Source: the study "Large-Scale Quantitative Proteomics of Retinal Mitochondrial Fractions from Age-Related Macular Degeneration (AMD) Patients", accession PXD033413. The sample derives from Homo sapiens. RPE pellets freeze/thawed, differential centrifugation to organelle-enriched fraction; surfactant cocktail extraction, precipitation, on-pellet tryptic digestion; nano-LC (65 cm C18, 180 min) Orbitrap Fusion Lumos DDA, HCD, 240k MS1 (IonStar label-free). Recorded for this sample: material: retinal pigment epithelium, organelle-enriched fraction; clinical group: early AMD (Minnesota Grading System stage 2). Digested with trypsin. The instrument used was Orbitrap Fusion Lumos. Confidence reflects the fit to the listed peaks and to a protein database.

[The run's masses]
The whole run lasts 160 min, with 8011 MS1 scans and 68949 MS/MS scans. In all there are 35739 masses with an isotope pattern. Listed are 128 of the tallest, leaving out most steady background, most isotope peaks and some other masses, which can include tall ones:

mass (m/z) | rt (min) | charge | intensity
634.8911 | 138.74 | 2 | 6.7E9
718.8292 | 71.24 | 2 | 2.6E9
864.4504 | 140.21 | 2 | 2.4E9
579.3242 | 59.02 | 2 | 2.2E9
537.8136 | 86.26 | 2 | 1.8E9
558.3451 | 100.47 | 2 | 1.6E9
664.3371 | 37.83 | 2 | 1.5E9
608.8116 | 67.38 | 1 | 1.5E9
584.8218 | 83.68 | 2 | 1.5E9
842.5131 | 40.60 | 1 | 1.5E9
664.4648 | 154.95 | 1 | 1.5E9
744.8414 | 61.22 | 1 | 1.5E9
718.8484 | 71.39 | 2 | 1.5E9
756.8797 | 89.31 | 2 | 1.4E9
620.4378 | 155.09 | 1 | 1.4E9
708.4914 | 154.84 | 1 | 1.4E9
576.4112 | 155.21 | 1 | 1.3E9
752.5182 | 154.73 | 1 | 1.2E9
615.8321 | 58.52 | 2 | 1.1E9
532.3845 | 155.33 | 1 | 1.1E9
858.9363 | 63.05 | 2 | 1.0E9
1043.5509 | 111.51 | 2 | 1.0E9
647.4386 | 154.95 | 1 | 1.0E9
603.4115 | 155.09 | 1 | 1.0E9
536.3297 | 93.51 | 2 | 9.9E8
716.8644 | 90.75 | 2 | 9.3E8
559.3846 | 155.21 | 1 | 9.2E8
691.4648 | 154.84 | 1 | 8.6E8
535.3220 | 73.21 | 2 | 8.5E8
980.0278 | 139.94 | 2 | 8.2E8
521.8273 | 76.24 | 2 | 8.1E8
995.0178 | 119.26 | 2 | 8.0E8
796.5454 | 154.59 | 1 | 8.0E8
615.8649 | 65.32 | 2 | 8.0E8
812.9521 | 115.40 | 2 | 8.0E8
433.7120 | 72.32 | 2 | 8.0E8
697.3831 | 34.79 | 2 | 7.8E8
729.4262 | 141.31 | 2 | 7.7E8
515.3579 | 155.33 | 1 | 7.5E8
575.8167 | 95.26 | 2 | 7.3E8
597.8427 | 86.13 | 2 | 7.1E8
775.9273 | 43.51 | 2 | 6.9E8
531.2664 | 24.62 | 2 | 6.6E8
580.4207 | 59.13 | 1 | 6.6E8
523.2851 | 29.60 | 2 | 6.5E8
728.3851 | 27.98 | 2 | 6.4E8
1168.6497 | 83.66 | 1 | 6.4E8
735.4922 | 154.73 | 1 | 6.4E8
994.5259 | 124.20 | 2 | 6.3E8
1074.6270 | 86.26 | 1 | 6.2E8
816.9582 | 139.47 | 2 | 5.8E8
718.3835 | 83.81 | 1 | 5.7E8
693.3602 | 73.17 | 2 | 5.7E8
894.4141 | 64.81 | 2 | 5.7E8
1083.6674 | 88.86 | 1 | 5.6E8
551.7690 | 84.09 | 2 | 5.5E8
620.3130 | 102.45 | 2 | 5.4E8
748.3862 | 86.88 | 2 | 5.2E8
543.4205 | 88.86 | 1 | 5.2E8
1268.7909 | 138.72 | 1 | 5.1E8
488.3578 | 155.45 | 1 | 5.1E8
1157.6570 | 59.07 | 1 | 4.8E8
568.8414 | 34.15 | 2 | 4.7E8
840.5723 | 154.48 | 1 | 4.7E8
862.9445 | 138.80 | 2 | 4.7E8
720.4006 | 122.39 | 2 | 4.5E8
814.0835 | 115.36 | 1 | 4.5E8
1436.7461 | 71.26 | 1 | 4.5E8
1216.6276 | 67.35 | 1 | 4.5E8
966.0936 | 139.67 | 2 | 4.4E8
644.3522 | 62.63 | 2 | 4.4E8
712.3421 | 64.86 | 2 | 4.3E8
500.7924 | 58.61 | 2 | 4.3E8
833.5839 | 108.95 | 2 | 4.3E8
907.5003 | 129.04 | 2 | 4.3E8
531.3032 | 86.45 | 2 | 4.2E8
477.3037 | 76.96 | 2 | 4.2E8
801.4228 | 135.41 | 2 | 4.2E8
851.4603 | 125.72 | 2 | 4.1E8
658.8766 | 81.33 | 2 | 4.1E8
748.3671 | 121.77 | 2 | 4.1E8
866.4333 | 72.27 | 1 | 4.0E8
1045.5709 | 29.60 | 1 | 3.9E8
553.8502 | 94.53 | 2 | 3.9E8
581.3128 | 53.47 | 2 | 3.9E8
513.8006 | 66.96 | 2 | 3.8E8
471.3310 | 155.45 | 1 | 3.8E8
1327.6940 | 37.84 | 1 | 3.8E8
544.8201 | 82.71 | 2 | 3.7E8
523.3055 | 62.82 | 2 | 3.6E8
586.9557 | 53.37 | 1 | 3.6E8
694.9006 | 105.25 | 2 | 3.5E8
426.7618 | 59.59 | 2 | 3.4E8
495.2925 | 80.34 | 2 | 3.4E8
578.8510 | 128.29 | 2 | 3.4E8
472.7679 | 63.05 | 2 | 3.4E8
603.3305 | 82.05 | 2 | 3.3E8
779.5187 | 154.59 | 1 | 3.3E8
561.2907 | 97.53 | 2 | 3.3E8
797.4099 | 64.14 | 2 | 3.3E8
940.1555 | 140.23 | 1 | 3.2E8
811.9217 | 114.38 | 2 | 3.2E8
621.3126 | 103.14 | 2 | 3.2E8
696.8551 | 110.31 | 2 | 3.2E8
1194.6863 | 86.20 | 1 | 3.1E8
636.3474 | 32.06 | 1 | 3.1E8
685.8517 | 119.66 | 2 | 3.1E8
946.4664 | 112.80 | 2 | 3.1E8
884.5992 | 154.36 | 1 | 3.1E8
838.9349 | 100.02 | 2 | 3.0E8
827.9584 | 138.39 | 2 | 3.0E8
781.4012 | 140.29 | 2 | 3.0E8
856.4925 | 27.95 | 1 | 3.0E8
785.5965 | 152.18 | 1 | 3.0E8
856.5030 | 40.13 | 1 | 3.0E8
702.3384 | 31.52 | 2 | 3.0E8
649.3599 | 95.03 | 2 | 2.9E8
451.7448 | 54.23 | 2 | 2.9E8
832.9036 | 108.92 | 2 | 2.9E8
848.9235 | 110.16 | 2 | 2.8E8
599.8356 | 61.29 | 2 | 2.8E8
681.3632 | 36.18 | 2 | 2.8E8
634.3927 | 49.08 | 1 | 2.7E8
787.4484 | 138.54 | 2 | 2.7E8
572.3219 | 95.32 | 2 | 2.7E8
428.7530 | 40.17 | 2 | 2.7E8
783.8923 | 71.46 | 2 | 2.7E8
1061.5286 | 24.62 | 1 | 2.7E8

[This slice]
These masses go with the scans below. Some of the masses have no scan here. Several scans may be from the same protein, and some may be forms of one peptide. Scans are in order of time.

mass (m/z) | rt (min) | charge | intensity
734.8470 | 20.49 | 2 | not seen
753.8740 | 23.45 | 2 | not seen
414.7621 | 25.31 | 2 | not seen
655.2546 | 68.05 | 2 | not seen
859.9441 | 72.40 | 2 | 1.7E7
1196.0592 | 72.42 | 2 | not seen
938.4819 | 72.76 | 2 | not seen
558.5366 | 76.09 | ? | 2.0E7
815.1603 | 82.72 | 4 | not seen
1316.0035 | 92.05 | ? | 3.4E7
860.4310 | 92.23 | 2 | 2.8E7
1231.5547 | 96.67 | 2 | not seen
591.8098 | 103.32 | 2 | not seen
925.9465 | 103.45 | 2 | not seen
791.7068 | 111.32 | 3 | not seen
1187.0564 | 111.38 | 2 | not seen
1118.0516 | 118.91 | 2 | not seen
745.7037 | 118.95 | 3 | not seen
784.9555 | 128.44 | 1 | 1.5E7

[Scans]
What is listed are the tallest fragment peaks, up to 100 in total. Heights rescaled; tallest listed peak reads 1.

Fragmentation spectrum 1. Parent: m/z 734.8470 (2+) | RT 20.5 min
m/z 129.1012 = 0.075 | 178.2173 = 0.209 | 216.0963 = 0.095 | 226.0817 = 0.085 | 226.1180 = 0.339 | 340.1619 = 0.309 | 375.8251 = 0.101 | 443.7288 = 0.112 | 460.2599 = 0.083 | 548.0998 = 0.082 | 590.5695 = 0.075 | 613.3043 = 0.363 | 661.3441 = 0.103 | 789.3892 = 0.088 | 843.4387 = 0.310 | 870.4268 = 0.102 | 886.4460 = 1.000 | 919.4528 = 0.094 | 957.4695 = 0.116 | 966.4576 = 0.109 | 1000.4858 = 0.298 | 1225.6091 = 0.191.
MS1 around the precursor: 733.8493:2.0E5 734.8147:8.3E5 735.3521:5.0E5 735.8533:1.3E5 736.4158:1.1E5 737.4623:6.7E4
Matched peaks:
460.2599	y4
661.3441	y6
789.3892	y8
886.4460	y9
443.7288	y9^2+
1000.4858	y10
1225.6091	y12
613.3043	y12^2+
226.0817	b2-H2O
216.0963	a2
226.1180	PQ internal
340.1619	PQN internal
Best hit: NEPQNPGANSAR[Deamidated]GR 35%
Source protein: Ras-related protein Rab-5A (RAB5A, P20339), if the peptide is right

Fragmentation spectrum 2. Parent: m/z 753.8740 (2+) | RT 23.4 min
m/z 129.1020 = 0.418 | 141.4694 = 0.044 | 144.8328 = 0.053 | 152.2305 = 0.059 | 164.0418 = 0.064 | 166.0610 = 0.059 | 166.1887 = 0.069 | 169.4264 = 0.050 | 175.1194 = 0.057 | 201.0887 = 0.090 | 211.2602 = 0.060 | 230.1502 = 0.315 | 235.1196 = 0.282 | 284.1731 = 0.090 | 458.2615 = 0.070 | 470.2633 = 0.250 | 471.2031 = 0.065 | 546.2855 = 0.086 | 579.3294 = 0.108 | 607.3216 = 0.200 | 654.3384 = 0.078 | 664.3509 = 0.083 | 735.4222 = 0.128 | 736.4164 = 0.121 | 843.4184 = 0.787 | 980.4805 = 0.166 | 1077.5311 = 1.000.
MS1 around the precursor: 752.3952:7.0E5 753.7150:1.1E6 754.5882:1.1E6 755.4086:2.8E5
Matched peaks:
175.1194	y1
546.2855	y4
843.4184	y7
980.4805	y8
1077.5311	y9
201.0887	b2
664.3509	b6
230.1502	TK internal
235.1196	PH internal
Best hit: AETKPHPAEGQWR 99%
Source protein: Tapasin-related protein (TAPBPL, Q9BX59)

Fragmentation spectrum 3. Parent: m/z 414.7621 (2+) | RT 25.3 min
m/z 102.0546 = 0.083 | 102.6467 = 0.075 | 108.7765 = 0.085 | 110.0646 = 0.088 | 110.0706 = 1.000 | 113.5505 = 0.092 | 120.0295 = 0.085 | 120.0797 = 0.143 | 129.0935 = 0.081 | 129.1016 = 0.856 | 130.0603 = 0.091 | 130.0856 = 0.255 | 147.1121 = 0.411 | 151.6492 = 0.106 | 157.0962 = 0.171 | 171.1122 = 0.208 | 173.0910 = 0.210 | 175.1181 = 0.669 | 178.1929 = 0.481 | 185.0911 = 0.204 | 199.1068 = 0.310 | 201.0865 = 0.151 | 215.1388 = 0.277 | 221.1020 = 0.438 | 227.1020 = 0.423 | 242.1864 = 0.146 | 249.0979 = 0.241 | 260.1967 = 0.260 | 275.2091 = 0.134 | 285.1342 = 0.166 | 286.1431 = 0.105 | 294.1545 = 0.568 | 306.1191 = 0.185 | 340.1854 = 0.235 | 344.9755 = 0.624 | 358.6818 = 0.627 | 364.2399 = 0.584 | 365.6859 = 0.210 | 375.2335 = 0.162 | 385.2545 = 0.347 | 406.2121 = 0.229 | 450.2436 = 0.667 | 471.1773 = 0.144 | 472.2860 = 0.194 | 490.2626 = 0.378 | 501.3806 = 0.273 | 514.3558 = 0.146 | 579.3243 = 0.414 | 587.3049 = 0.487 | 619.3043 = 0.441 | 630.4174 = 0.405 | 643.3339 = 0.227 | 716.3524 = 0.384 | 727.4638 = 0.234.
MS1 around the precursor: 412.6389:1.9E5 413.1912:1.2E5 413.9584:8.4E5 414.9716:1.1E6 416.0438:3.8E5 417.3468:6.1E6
Matched peaks:
147.1121	y1
275.2091	y2
501.3806	y4
630.4174	y5
727.4638	y6
364.2399	y6^2+
199.1068	b2
129.1016	y1-H2O
130.0856	y1-NH3
171.1122	a2
102.0546	Imm-E
Best hit: TPEILKK 98%
Source protein: Phosphatidate cytidylyltransferase 1 (CDS1, Q92903)

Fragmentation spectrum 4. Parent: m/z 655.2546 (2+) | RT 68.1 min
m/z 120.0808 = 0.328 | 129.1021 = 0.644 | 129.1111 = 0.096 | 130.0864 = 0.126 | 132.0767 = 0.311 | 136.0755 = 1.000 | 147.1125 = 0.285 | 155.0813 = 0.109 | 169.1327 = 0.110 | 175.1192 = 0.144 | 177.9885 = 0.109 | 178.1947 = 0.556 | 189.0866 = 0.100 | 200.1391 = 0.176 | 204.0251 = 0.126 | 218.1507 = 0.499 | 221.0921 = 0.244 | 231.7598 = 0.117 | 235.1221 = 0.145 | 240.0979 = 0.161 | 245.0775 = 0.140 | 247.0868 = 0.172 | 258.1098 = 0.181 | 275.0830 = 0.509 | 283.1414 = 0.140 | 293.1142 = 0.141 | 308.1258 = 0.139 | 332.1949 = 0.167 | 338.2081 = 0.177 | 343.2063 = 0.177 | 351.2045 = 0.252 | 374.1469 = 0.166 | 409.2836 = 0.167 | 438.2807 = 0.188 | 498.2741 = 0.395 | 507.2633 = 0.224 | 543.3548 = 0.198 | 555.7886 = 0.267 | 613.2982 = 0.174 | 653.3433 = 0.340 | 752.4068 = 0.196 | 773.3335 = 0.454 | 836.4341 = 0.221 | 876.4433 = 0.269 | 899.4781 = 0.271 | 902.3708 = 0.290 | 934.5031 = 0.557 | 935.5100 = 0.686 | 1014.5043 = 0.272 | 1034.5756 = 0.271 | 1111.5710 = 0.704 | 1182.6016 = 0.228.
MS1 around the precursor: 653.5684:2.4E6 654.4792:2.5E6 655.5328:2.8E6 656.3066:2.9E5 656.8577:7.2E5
Matched peaks:
147.1125	y1
351.2045	y3
498.2741	y4
613.2982	y5
773.3335	y6
902.3708	y7
245.0775	b2
129.1021	y1-H2O
130.0864	y1-NH3
120.0808	Imm-F
136.0755	Imm-Y
Best hit: EDYEC[Carbamidomethyl]DFGFK 99%
Source protein: Sortilin-related receptor (SORL1, Q92673)
Probably co-isolated: KAPDFVFYAPR (2+, m/z 655.85): y1 175.1192, b2 200.1391, y5 653.3433, y6 752.4068, y7 899.4781, y8 1014.5043, y10 1182.6016

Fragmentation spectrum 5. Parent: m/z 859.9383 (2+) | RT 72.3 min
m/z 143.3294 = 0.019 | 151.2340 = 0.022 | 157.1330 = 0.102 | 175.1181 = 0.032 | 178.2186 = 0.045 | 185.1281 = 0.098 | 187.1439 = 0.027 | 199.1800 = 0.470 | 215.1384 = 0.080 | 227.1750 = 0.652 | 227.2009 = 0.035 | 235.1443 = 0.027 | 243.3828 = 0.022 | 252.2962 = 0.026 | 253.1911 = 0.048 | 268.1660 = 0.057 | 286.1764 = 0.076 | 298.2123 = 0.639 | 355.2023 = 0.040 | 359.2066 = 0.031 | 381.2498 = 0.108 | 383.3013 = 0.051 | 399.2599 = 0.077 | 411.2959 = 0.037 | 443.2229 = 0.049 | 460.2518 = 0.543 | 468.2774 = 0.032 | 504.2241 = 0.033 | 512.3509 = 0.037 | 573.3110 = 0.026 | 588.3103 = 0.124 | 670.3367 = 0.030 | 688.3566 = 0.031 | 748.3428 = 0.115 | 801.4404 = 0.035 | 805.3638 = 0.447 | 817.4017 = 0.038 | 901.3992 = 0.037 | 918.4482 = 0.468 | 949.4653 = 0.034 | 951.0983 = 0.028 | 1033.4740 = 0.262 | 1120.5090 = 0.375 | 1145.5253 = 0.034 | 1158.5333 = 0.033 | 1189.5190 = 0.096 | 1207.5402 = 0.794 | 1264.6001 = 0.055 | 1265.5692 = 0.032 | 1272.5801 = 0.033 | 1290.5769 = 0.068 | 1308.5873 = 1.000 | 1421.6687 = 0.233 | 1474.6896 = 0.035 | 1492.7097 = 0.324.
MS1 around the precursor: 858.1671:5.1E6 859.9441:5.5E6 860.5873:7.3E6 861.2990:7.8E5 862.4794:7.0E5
Matched peaks:
460.2518	y4
588.3103	y5
748.3428	y6
805.3638	y7
918.4482	y8
1033.4740	y9
1120.5090	y10
1207.5402	y11
1308.5873	y12
1421.6687	y13
1492.7097	y14
227.1750	b2
298.2123	b3
411.2959	b4
801.4404	b8
443.2229	y4-NH3
1189.5190	y11-H2O
1290.5769	y12-H2O
1474.6896	y14-H2O
199.1800	a2
383.3013	a4
157.1330	LA-CO internal
185.1281	LA internal
187.1439	LT-CO internal
215.1384	LT internal
268.1660	ALT-H2O internal
286.1764	ALT internal
399.2599	LALT internal
Best hit: LLALTSSDLGC[Carbamidomethyl]QPSRT 99%
Source protein: Transmembrane protein 192 (TMEM192, Q8IY95)

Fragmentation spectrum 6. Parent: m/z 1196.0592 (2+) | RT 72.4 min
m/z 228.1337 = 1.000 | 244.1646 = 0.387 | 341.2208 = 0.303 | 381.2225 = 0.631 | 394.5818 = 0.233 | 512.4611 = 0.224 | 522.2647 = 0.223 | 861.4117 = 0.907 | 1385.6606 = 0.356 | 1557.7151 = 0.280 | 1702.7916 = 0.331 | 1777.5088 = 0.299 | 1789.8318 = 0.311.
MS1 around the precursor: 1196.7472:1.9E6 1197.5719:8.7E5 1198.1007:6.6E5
Matched peaks:
861.4117	y7
228.1337	b2
341.2208	b3
Best hit: LNIPDTATETQC[Carbamidomethyl]SVPIQC[Carbamidomethyl]TDK 60%
Source protein: TRAF family member-associated NF-kappa-B activator (TANK, Q92844), if the peptide is right

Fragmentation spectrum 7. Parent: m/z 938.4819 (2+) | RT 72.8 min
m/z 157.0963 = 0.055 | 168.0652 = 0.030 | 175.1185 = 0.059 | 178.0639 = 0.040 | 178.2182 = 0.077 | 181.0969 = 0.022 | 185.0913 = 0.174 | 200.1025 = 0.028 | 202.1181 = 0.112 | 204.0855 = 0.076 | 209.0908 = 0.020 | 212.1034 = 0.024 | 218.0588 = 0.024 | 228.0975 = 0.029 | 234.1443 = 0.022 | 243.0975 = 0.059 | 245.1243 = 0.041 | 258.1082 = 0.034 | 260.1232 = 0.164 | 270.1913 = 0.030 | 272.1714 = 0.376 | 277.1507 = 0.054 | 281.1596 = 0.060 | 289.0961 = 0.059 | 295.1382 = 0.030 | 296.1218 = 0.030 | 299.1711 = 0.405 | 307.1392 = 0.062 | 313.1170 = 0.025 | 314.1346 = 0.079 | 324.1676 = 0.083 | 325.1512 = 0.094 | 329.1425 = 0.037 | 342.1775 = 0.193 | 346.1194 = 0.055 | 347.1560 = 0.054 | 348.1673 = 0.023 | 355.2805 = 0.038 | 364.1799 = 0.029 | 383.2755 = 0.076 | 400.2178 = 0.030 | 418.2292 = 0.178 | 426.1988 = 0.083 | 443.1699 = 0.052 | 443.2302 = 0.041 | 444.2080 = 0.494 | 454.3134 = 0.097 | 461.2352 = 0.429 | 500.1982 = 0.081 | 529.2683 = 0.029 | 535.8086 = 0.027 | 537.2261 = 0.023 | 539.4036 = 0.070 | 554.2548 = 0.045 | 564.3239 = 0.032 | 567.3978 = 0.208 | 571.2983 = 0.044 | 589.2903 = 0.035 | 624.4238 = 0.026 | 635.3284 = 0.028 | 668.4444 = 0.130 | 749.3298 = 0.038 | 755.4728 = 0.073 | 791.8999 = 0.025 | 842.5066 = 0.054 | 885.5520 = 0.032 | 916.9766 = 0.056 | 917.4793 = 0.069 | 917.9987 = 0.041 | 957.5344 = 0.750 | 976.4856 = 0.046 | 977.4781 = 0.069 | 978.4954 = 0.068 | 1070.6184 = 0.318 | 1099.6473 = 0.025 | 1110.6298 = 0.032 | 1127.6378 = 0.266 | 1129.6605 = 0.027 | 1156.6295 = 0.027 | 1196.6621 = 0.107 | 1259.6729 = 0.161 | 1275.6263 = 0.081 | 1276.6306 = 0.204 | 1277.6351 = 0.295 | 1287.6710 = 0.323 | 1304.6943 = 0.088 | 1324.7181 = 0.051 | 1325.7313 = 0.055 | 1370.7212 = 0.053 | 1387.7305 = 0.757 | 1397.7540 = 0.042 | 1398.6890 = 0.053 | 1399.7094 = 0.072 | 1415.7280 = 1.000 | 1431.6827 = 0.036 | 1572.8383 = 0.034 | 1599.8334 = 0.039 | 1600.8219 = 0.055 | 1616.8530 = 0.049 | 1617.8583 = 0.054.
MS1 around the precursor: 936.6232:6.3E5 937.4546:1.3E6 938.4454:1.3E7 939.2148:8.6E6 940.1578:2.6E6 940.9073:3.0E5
Matched peaks:
277.1507	y2
364.1799	y3
461.2352	y4
589.2903	y5
749.3298	y6
270.1913	b2
383.2755	b3
454.3134	b4
567.3978	b5
668.4444	b6
755.4728	b7
842.5066	b8
957.5344	b9
1070.6184	b10
535.8086	b10^2+
1127.6378	b11
564.3239	b11^2+
1287.6710	b12
1415.7280	b13
260.1232	y2-NH3
347.1560	y3-NH3
444.2080	y4-NH3
635.3284	b12-H2O^2+
1398.6890	b13-NH3
791.8999	b15-NH3^2+
355.2805	a3
539.4036	a5
1099.6473	a11
1259.6729	a12
1387.7305	a13
157.0963	PS-CO internal
185.0913	PS internal
218.0588	GC[Carbamidomethyl] internal
245.1243	SR[Deamidated] internal
289.0961	C[Carbamidomethyl]Q internal
324.1676	PSR[Deamidated]-H2O internal
342.1775	PSR[Deamidated] internal
346.1194	GC[Carbamidomethyl]Q internal
443.1699	GC[Carbamidomethyl]QP internal
Best hit: RLLALTSSDLGC[Carbamidomethyl]QPSR[Deamidated]T 90%
Source protein: Transmembrane protein 192 (TMEM192, Q8IY95)

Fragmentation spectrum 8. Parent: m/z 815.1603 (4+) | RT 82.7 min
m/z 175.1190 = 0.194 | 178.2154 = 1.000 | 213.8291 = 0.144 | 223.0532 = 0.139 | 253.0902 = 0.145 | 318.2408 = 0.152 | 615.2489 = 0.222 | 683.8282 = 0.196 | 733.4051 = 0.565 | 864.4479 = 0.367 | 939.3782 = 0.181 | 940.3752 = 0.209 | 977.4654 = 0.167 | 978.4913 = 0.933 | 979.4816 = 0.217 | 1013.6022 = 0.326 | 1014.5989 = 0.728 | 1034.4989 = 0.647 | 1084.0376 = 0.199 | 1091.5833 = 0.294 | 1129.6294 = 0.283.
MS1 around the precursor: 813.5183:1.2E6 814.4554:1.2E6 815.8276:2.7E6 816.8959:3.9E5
Matched peaks:
733.4051	y7
864.4479	y8
978.4913	y9
1091.5833	y10
977.4654	b18^2+
1034.4989	b19^2+
1084.0376	b20^2+
Best hit: KYVAVNLATSHPHYDEAGNVLNMGTSIVEK 60%
Source protein: Beta,beta-carotene 15,15'-dioxygenase (BCO1, Q9HAY6), if the peptide is right

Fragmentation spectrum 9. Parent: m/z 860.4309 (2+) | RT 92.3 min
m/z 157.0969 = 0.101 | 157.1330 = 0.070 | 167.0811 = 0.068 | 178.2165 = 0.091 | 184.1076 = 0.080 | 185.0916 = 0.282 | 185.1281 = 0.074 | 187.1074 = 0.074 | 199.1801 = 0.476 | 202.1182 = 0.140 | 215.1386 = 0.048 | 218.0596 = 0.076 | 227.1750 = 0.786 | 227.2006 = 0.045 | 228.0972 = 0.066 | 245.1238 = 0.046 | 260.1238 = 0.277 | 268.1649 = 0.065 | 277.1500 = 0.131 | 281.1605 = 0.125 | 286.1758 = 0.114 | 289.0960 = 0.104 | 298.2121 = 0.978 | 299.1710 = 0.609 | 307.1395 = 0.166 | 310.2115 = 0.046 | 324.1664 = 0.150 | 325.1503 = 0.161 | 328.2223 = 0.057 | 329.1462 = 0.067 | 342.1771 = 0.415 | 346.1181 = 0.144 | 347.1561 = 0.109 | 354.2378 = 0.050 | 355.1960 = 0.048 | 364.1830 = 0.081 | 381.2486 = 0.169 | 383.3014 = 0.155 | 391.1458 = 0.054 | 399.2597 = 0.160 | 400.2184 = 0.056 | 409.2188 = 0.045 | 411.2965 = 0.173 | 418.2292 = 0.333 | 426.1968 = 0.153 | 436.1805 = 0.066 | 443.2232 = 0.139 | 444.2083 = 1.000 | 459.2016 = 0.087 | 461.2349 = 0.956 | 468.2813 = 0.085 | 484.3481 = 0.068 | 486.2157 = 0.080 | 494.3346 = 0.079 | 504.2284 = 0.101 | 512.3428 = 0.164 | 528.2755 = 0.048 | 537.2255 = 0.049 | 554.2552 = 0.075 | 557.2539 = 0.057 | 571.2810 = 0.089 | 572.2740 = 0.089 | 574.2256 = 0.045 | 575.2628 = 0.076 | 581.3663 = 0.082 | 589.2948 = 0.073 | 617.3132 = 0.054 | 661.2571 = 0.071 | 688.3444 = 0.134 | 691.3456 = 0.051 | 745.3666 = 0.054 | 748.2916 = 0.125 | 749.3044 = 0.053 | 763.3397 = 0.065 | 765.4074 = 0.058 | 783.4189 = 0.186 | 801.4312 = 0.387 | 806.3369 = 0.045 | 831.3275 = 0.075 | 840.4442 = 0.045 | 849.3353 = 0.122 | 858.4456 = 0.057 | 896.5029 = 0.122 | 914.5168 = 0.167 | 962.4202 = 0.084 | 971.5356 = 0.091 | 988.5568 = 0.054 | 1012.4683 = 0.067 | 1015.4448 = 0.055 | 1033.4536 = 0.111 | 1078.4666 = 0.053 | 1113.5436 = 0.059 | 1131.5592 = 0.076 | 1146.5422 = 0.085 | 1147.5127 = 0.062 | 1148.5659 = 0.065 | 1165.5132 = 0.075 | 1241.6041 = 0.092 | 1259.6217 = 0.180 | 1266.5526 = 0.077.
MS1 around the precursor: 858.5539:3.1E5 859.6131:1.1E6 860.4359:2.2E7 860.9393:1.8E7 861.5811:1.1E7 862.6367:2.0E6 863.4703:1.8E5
Relative to scan 5, the neutral mass is about 0.99 Da heavier. The peaks in common include scan 5's b2, b3, b4 and b8. Shifted by that mass: that scan's y4 to 461.2349, y5 to 589.2948, y7 to 806.3369.
Matched peaks:
277.1500	y2
364.1830	y3
461.2349	y4
589.2948	y5
806.3369	y7
227.1750	b2
298.2121	b3
411.2965	b4
512.3428	b5
801.4312	b8
914.5168	b9
971.5356	b10
1131.5592	b11
1259.6217	b12
260.1238	y2-NH3
347.1561	y3-NH3
443.2232	y4-H2O
444.2083	y4-NH3
571.2810	y5-H2O
572.2740	y5-NH3
494.3346	b5-H2O
581.3663	b6-H2O
783.4189	b8-H2O
896.5029	b9-H2O
1113.5436	b11-H2O
1241.6041	b12-H2O
199.1801	a2
383.3014	a4
484.3481	a5
157.0969	PS-CO internal
157.1330	LA-CO internal
167.0811	PS-H2O internal
185.0916	PS internal
185.1281	LA internal
215.1386	LT internal
218.0596	GC[Carbamidomethyl] internal
245.1238	SR[Deamidated] internal
268.1649	ALT-H2O internal
286.1758	ALT internal
289.0960	C[Carbamidomethyl]Q internal
324.1664	PSR[Deamidated]-H2O internal
342.1771	PSR[Deamidated] internal
346.1181	GC[Carbamidomethyl]Q internal
391.1458	TSSD internal
399.2597	LALT internal
459.2016	LGC[Carbamidomethyl]Q internal
Best hit: LLALTSSDLGC[Carbamidomethyl]QPSR[Deamidated]T 90%
Source protein: Transmembrane protein 192 (TMEM192, Q8IY95)

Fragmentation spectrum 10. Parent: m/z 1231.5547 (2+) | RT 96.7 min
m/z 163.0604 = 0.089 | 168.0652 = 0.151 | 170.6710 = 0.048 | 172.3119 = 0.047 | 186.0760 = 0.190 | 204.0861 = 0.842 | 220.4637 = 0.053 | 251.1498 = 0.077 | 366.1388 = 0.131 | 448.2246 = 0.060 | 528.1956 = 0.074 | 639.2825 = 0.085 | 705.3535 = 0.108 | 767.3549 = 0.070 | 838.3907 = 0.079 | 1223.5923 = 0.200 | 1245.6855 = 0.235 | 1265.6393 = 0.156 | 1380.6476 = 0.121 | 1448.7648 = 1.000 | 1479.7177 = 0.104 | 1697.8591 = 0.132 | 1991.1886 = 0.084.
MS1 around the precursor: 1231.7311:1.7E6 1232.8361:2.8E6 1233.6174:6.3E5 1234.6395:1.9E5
Matched peaks:
448.2246	y3
705.3535	y6
168.0652	ox HexNAc-2H2O
186.0760	ox HexNAc-H2O
204.0861	ox HexNAc
366.1388	ox HexHexNAc
528.1956	ox Hex2HexNAc
1245.6855	Y0
1448.7648	Y1
Best hit: VN[Glycan:HexNAc2Hex5]LTLGSIWDK 90%
Source protein: Isoform 2 of Neutral alpha-glucosidase AB (GANAB, Q14697-2)

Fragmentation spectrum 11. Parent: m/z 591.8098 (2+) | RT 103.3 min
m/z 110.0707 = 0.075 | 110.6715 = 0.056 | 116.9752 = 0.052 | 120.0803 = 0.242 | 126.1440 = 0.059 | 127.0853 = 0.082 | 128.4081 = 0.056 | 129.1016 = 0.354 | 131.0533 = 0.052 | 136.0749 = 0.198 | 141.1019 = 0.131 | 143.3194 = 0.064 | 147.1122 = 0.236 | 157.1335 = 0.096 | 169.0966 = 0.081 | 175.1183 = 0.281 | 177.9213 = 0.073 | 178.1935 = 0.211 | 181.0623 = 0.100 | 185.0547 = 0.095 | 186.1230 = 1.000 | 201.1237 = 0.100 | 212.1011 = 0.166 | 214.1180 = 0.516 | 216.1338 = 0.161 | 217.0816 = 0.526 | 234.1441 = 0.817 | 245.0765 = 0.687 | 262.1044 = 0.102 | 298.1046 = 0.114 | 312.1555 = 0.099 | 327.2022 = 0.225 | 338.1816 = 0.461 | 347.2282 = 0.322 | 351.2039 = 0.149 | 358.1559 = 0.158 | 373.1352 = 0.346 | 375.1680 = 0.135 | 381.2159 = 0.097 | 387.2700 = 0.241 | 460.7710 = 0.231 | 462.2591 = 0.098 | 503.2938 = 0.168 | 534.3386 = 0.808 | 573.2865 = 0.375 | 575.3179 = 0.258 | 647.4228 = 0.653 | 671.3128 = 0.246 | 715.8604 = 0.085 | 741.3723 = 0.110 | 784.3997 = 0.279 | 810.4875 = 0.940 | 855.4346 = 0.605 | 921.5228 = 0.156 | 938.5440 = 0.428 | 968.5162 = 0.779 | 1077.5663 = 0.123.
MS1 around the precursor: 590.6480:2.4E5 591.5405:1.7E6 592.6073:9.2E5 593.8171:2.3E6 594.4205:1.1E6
Matched peaks:
175.1183	y1
387.2700	y3
534.3386	y4
647.4228	y5
810.4875	y6
938.5440	y7
245.0765	b2
373.1352	b3
921.5228	y7-NH3
217.0816	a2
120.0803	Imm-F
136.0749	Imm-Y
Best hit: DEQYLFLVR 99%
Source protein: Sortilin-related receptor (SORL1, Q92673)

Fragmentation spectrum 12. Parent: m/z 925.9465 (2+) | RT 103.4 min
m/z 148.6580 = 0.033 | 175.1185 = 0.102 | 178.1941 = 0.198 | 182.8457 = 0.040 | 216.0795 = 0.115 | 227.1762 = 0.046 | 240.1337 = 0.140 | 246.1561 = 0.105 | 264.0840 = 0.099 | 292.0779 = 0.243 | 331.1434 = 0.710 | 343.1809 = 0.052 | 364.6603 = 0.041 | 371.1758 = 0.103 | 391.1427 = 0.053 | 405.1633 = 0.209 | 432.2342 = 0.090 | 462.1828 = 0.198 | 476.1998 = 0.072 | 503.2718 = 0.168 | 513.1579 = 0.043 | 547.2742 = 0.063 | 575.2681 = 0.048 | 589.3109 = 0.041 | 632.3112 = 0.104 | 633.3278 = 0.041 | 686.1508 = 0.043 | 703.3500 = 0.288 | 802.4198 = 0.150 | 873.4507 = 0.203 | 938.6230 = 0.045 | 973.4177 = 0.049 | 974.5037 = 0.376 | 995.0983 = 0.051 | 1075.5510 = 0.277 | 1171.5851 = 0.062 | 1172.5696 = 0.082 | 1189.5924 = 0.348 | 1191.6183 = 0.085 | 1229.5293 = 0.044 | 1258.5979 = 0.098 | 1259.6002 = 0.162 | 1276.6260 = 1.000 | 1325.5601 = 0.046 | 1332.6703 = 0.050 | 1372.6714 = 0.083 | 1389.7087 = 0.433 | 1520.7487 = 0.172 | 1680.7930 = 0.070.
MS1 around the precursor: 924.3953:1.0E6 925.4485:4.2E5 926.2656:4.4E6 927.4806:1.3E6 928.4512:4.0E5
Matched peaks:
175.1185	y1
246.1561	y2
432.2342	y3
503.2718	y4
632.3112	y5
703.3500	y6
802.4198	y7
873.4507	y8
974.5037	y9
1075.5510	y10
1189.5924	y11
1276.6260	y12
1389.7087	y13
1520.7487	y14
1680.7930	y15
331.1434	b3
462.1828	b4
575.2681	b5
1171.5851	y11-H2O
1172.5696	y11-NH3
1259.6002	y12-NH3
1372.6714	y13-NH3
547.2742	a5
264.0840	C[Carbamidomethyl]M-CO internal
292.0779	C[Carbamidomethyl]M internal
391.1427	VC[Carbamidomethyl]M internal
405.1633	C[Carbamidomethyl]ML internal
Best hit: AVC[Carbamidomethyl]MLSNTTAVAEAWAR 99%
Source protein: Tubulin alpha-1C chain (TUBA1C, Q9BQE3)

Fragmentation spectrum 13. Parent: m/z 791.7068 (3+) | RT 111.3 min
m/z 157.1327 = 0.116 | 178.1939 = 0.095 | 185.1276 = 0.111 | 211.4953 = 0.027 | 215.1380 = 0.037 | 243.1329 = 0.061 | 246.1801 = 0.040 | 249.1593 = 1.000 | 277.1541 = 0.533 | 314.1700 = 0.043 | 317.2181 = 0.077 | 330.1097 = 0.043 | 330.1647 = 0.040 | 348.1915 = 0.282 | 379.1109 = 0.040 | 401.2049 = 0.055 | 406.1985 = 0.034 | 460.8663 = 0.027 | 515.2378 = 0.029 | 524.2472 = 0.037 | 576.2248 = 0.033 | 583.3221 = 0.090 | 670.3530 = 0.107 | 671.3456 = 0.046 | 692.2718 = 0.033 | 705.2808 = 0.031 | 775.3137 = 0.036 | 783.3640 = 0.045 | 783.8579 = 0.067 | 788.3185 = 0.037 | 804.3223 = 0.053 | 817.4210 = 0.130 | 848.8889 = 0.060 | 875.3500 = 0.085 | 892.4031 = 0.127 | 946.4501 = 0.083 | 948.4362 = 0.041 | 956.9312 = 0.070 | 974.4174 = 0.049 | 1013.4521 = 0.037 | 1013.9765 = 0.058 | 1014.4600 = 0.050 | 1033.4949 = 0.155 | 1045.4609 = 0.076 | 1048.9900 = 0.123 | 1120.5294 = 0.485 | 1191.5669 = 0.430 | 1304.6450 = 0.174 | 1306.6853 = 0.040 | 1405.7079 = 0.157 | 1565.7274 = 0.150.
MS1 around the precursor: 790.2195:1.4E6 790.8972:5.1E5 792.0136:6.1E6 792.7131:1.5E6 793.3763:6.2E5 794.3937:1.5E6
Matched peaks:
246.1801	y2
317.2181	y3
583.3221	y5
670.3530	y6
817.4210	y7
946.4501	y8
1033.4949	y9
1120.5294	y10
1191.5669	y11
1304.6450	y12
1405.7079	y13
1565.7274	y14
783.3640	y14^2+
848.8889	y15^2+
892.4031	y16^2+
956.9312	y17^2+
1048.9900	y19^2+
277.1541	b2
348.1915	b3
249.1593	a2
157.1327	LA-CO internal
185.1276	LA internal
215.1380	TL internal
243.1329	LE internal
314.1700	ALE internal
330.1647	LES internal
379.1109	SMC[Carbamidomethyl] internal
401.2049	ALES internal
Best hit: YLALESMC[Carbamidomethyl]TLASSEFSHEAVK 99%
Source protein: AP-2 complex subunit alpha-1 (AP2A1, O95782) (or a close relative)

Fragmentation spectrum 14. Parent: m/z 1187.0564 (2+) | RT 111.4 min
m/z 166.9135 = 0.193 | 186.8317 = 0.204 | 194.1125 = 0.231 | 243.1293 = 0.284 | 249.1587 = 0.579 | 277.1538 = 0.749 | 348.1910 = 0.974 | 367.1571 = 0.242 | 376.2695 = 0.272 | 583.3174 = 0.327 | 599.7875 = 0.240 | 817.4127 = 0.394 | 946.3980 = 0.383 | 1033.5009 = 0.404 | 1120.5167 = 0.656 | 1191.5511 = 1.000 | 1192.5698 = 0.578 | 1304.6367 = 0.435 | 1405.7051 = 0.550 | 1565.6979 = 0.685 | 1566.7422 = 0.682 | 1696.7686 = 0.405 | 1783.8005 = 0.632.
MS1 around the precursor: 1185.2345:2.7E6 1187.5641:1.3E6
Same neutral mass as scan 13, at another charge and at about the same time. The peaks in common include scan 13's y5, y7, y9, y10, y11, y12, y13 and y14.
Matched peaks:
583.3174	y5
817.4127	y7
1033.5009	y9
1120.5167	y10
1191.5511	y11
1304.6367	y12
1405.7051	y13
1565.6979	y14
1696.7686	y15
1783.8005	y16
277.1538	b2
348.1910	b3
249.1587	a2
Best hit: YLALESMC[Carbamidomethyl]TLASSEFSHEAVK 99%
Source protein: AP-2 complex subunit alpha-1 (AP2A1, O95782) (or a close relative)

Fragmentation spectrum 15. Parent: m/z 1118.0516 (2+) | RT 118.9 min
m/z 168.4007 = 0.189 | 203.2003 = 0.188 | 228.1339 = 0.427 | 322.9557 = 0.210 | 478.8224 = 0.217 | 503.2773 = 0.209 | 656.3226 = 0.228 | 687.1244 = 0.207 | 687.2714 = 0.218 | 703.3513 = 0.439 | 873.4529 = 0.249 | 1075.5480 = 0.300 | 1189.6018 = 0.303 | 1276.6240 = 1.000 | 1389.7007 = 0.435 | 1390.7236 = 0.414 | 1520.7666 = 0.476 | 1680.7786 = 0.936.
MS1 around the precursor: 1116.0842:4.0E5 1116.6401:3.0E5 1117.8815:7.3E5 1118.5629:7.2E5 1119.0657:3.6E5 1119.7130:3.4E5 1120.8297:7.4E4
Against scan 12, this peptide measures about 384.21 Da heavier. The peaks in common include that scan's y6, y8, y10, y11, y12, y13, y14 and y15.
Matched peaks:
503.2773	y4
703.3513	y6
873.4529	y8
1075.5480	y10
1189.6018	y11
1276.6240	y12
1389.7007	y13
1520.7666	y14
1680.7786	y15
Best hit: VQ[Deamidated]RAVC[Carbamidomethyl]MLSNTTAVAEAWAR 90%
Source protein: Tubulin alpha-1C chain (TUBA1C, Q9BQE3)

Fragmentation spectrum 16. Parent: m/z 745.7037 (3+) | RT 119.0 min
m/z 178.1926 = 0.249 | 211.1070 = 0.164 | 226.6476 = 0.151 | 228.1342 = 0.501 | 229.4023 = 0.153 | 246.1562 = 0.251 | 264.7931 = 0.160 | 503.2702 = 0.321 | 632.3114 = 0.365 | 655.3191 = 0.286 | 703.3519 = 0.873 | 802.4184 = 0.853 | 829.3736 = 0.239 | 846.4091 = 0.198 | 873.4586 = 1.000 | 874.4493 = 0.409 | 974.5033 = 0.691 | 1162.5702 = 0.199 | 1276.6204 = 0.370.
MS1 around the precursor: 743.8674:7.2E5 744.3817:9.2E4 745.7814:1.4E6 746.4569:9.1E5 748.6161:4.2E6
The same neutral mass as scan 15, in a different charge state and at about the same time. Shared peaks include scan 15's y4, y6, y8 and y12.
Matched peaks:
246.1562	y2
503.2702	y4
632.3114	y5
703.3519	y6
802.4184	y7
873.4586	y8
974.5033	y9
1276.6204	y12
846.4091	b7
211.1070	b2-H2O
829.3736	b7-NH3
Best hit: VQ[Deamidated]RAVC[Carbamidomethyl]MLSNTTAVAEAWAR 65% / VQRAVC[Carbamidomethyl]MLSN[Deamidated]TTAVAEAWAR 25%
Source protein: Tubulin alpha-1C chain (TUBA1C, Q9BQE3)

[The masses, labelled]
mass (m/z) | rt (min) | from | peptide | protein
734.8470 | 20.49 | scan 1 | NEPQNPGANSAR[Deamidated]GR (only a guess) | RAB5A, if the peptide is right
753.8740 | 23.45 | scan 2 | AETKPHPAEGQWR | TAPBPL
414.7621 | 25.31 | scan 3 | TPEILKK | CDS1
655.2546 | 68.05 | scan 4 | EDYEC[Carbamidomethyl]DFGFK | SORL1
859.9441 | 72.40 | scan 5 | LLALTSSDLGC[Carbamidomethyl]QPSRT | TMEM192
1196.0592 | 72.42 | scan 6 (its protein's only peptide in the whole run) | LNIPDTATETQC[Carbamidomethyl]SVPIQC[Carbamidomethyl]TDK (uncertain) | TANK, if the peptide is right (rests on one peptide)
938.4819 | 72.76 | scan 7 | RLLALTSSDLGC[Carbamidomethyl]QPSR[Deamidated]T | TMEM192
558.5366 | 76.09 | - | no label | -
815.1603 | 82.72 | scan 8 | KYVAVNLATSHPHYDEAGNVLNMGTSIVEK (uncertain) | BCO1, if the peptide is right
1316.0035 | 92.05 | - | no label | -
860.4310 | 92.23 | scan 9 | LLALTSSDLGC[Carbamidomethyl]QPSR[Deamidated]T | TMEM192
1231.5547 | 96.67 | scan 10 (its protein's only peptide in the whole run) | VN[Glycan:HexNAc2Hex5]LTLGSIWDK | GANAB (rests on one peptide)
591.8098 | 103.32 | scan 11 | DEQYLFLVR | SORL1
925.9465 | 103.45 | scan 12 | AVC[Carbamidomethyl]MLSNTTAVAEAWAR | TUBA1C
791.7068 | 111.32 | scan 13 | YLALESMC[Carbamidomethyl]TLASSEFSHEAVK | AP2A1 (or a close relative)
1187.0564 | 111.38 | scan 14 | YLALESMC[Carbamidomethyl]TLASSEFSHEAVK | AP2A1 (or a close relative)
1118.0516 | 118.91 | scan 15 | VQ[Deamidated]RAVC[Carbamidomethyl]MLSNTTAVAEAWAR | TUBA1C
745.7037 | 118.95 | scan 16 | VQ[Deamidated]RAVC[Carbamidomethyl]MLSNTTAVAEAWAR (uncertain) | TUBA1C
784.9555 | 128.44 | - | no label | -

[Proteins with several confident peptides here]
- Scans 4 and 11: 2 peptides of Sortilin-related receptor (SORL1, Q92673). These scans cover residues 680-689 and 1902-1910 of its 2214 residues.
- Scans 5, 7 and 9: 2 peptides of Transmembrane protein 192 (TMEM192, Q8IY95). These scans cover residues 255-271 of its 271 residues.
- Scans 12, 15 and 16: 2 peptides of Tubulin alpha-1C chain (TUBA1C, Q9BQE3). These scans cover residues 371-390 of its 449 residues.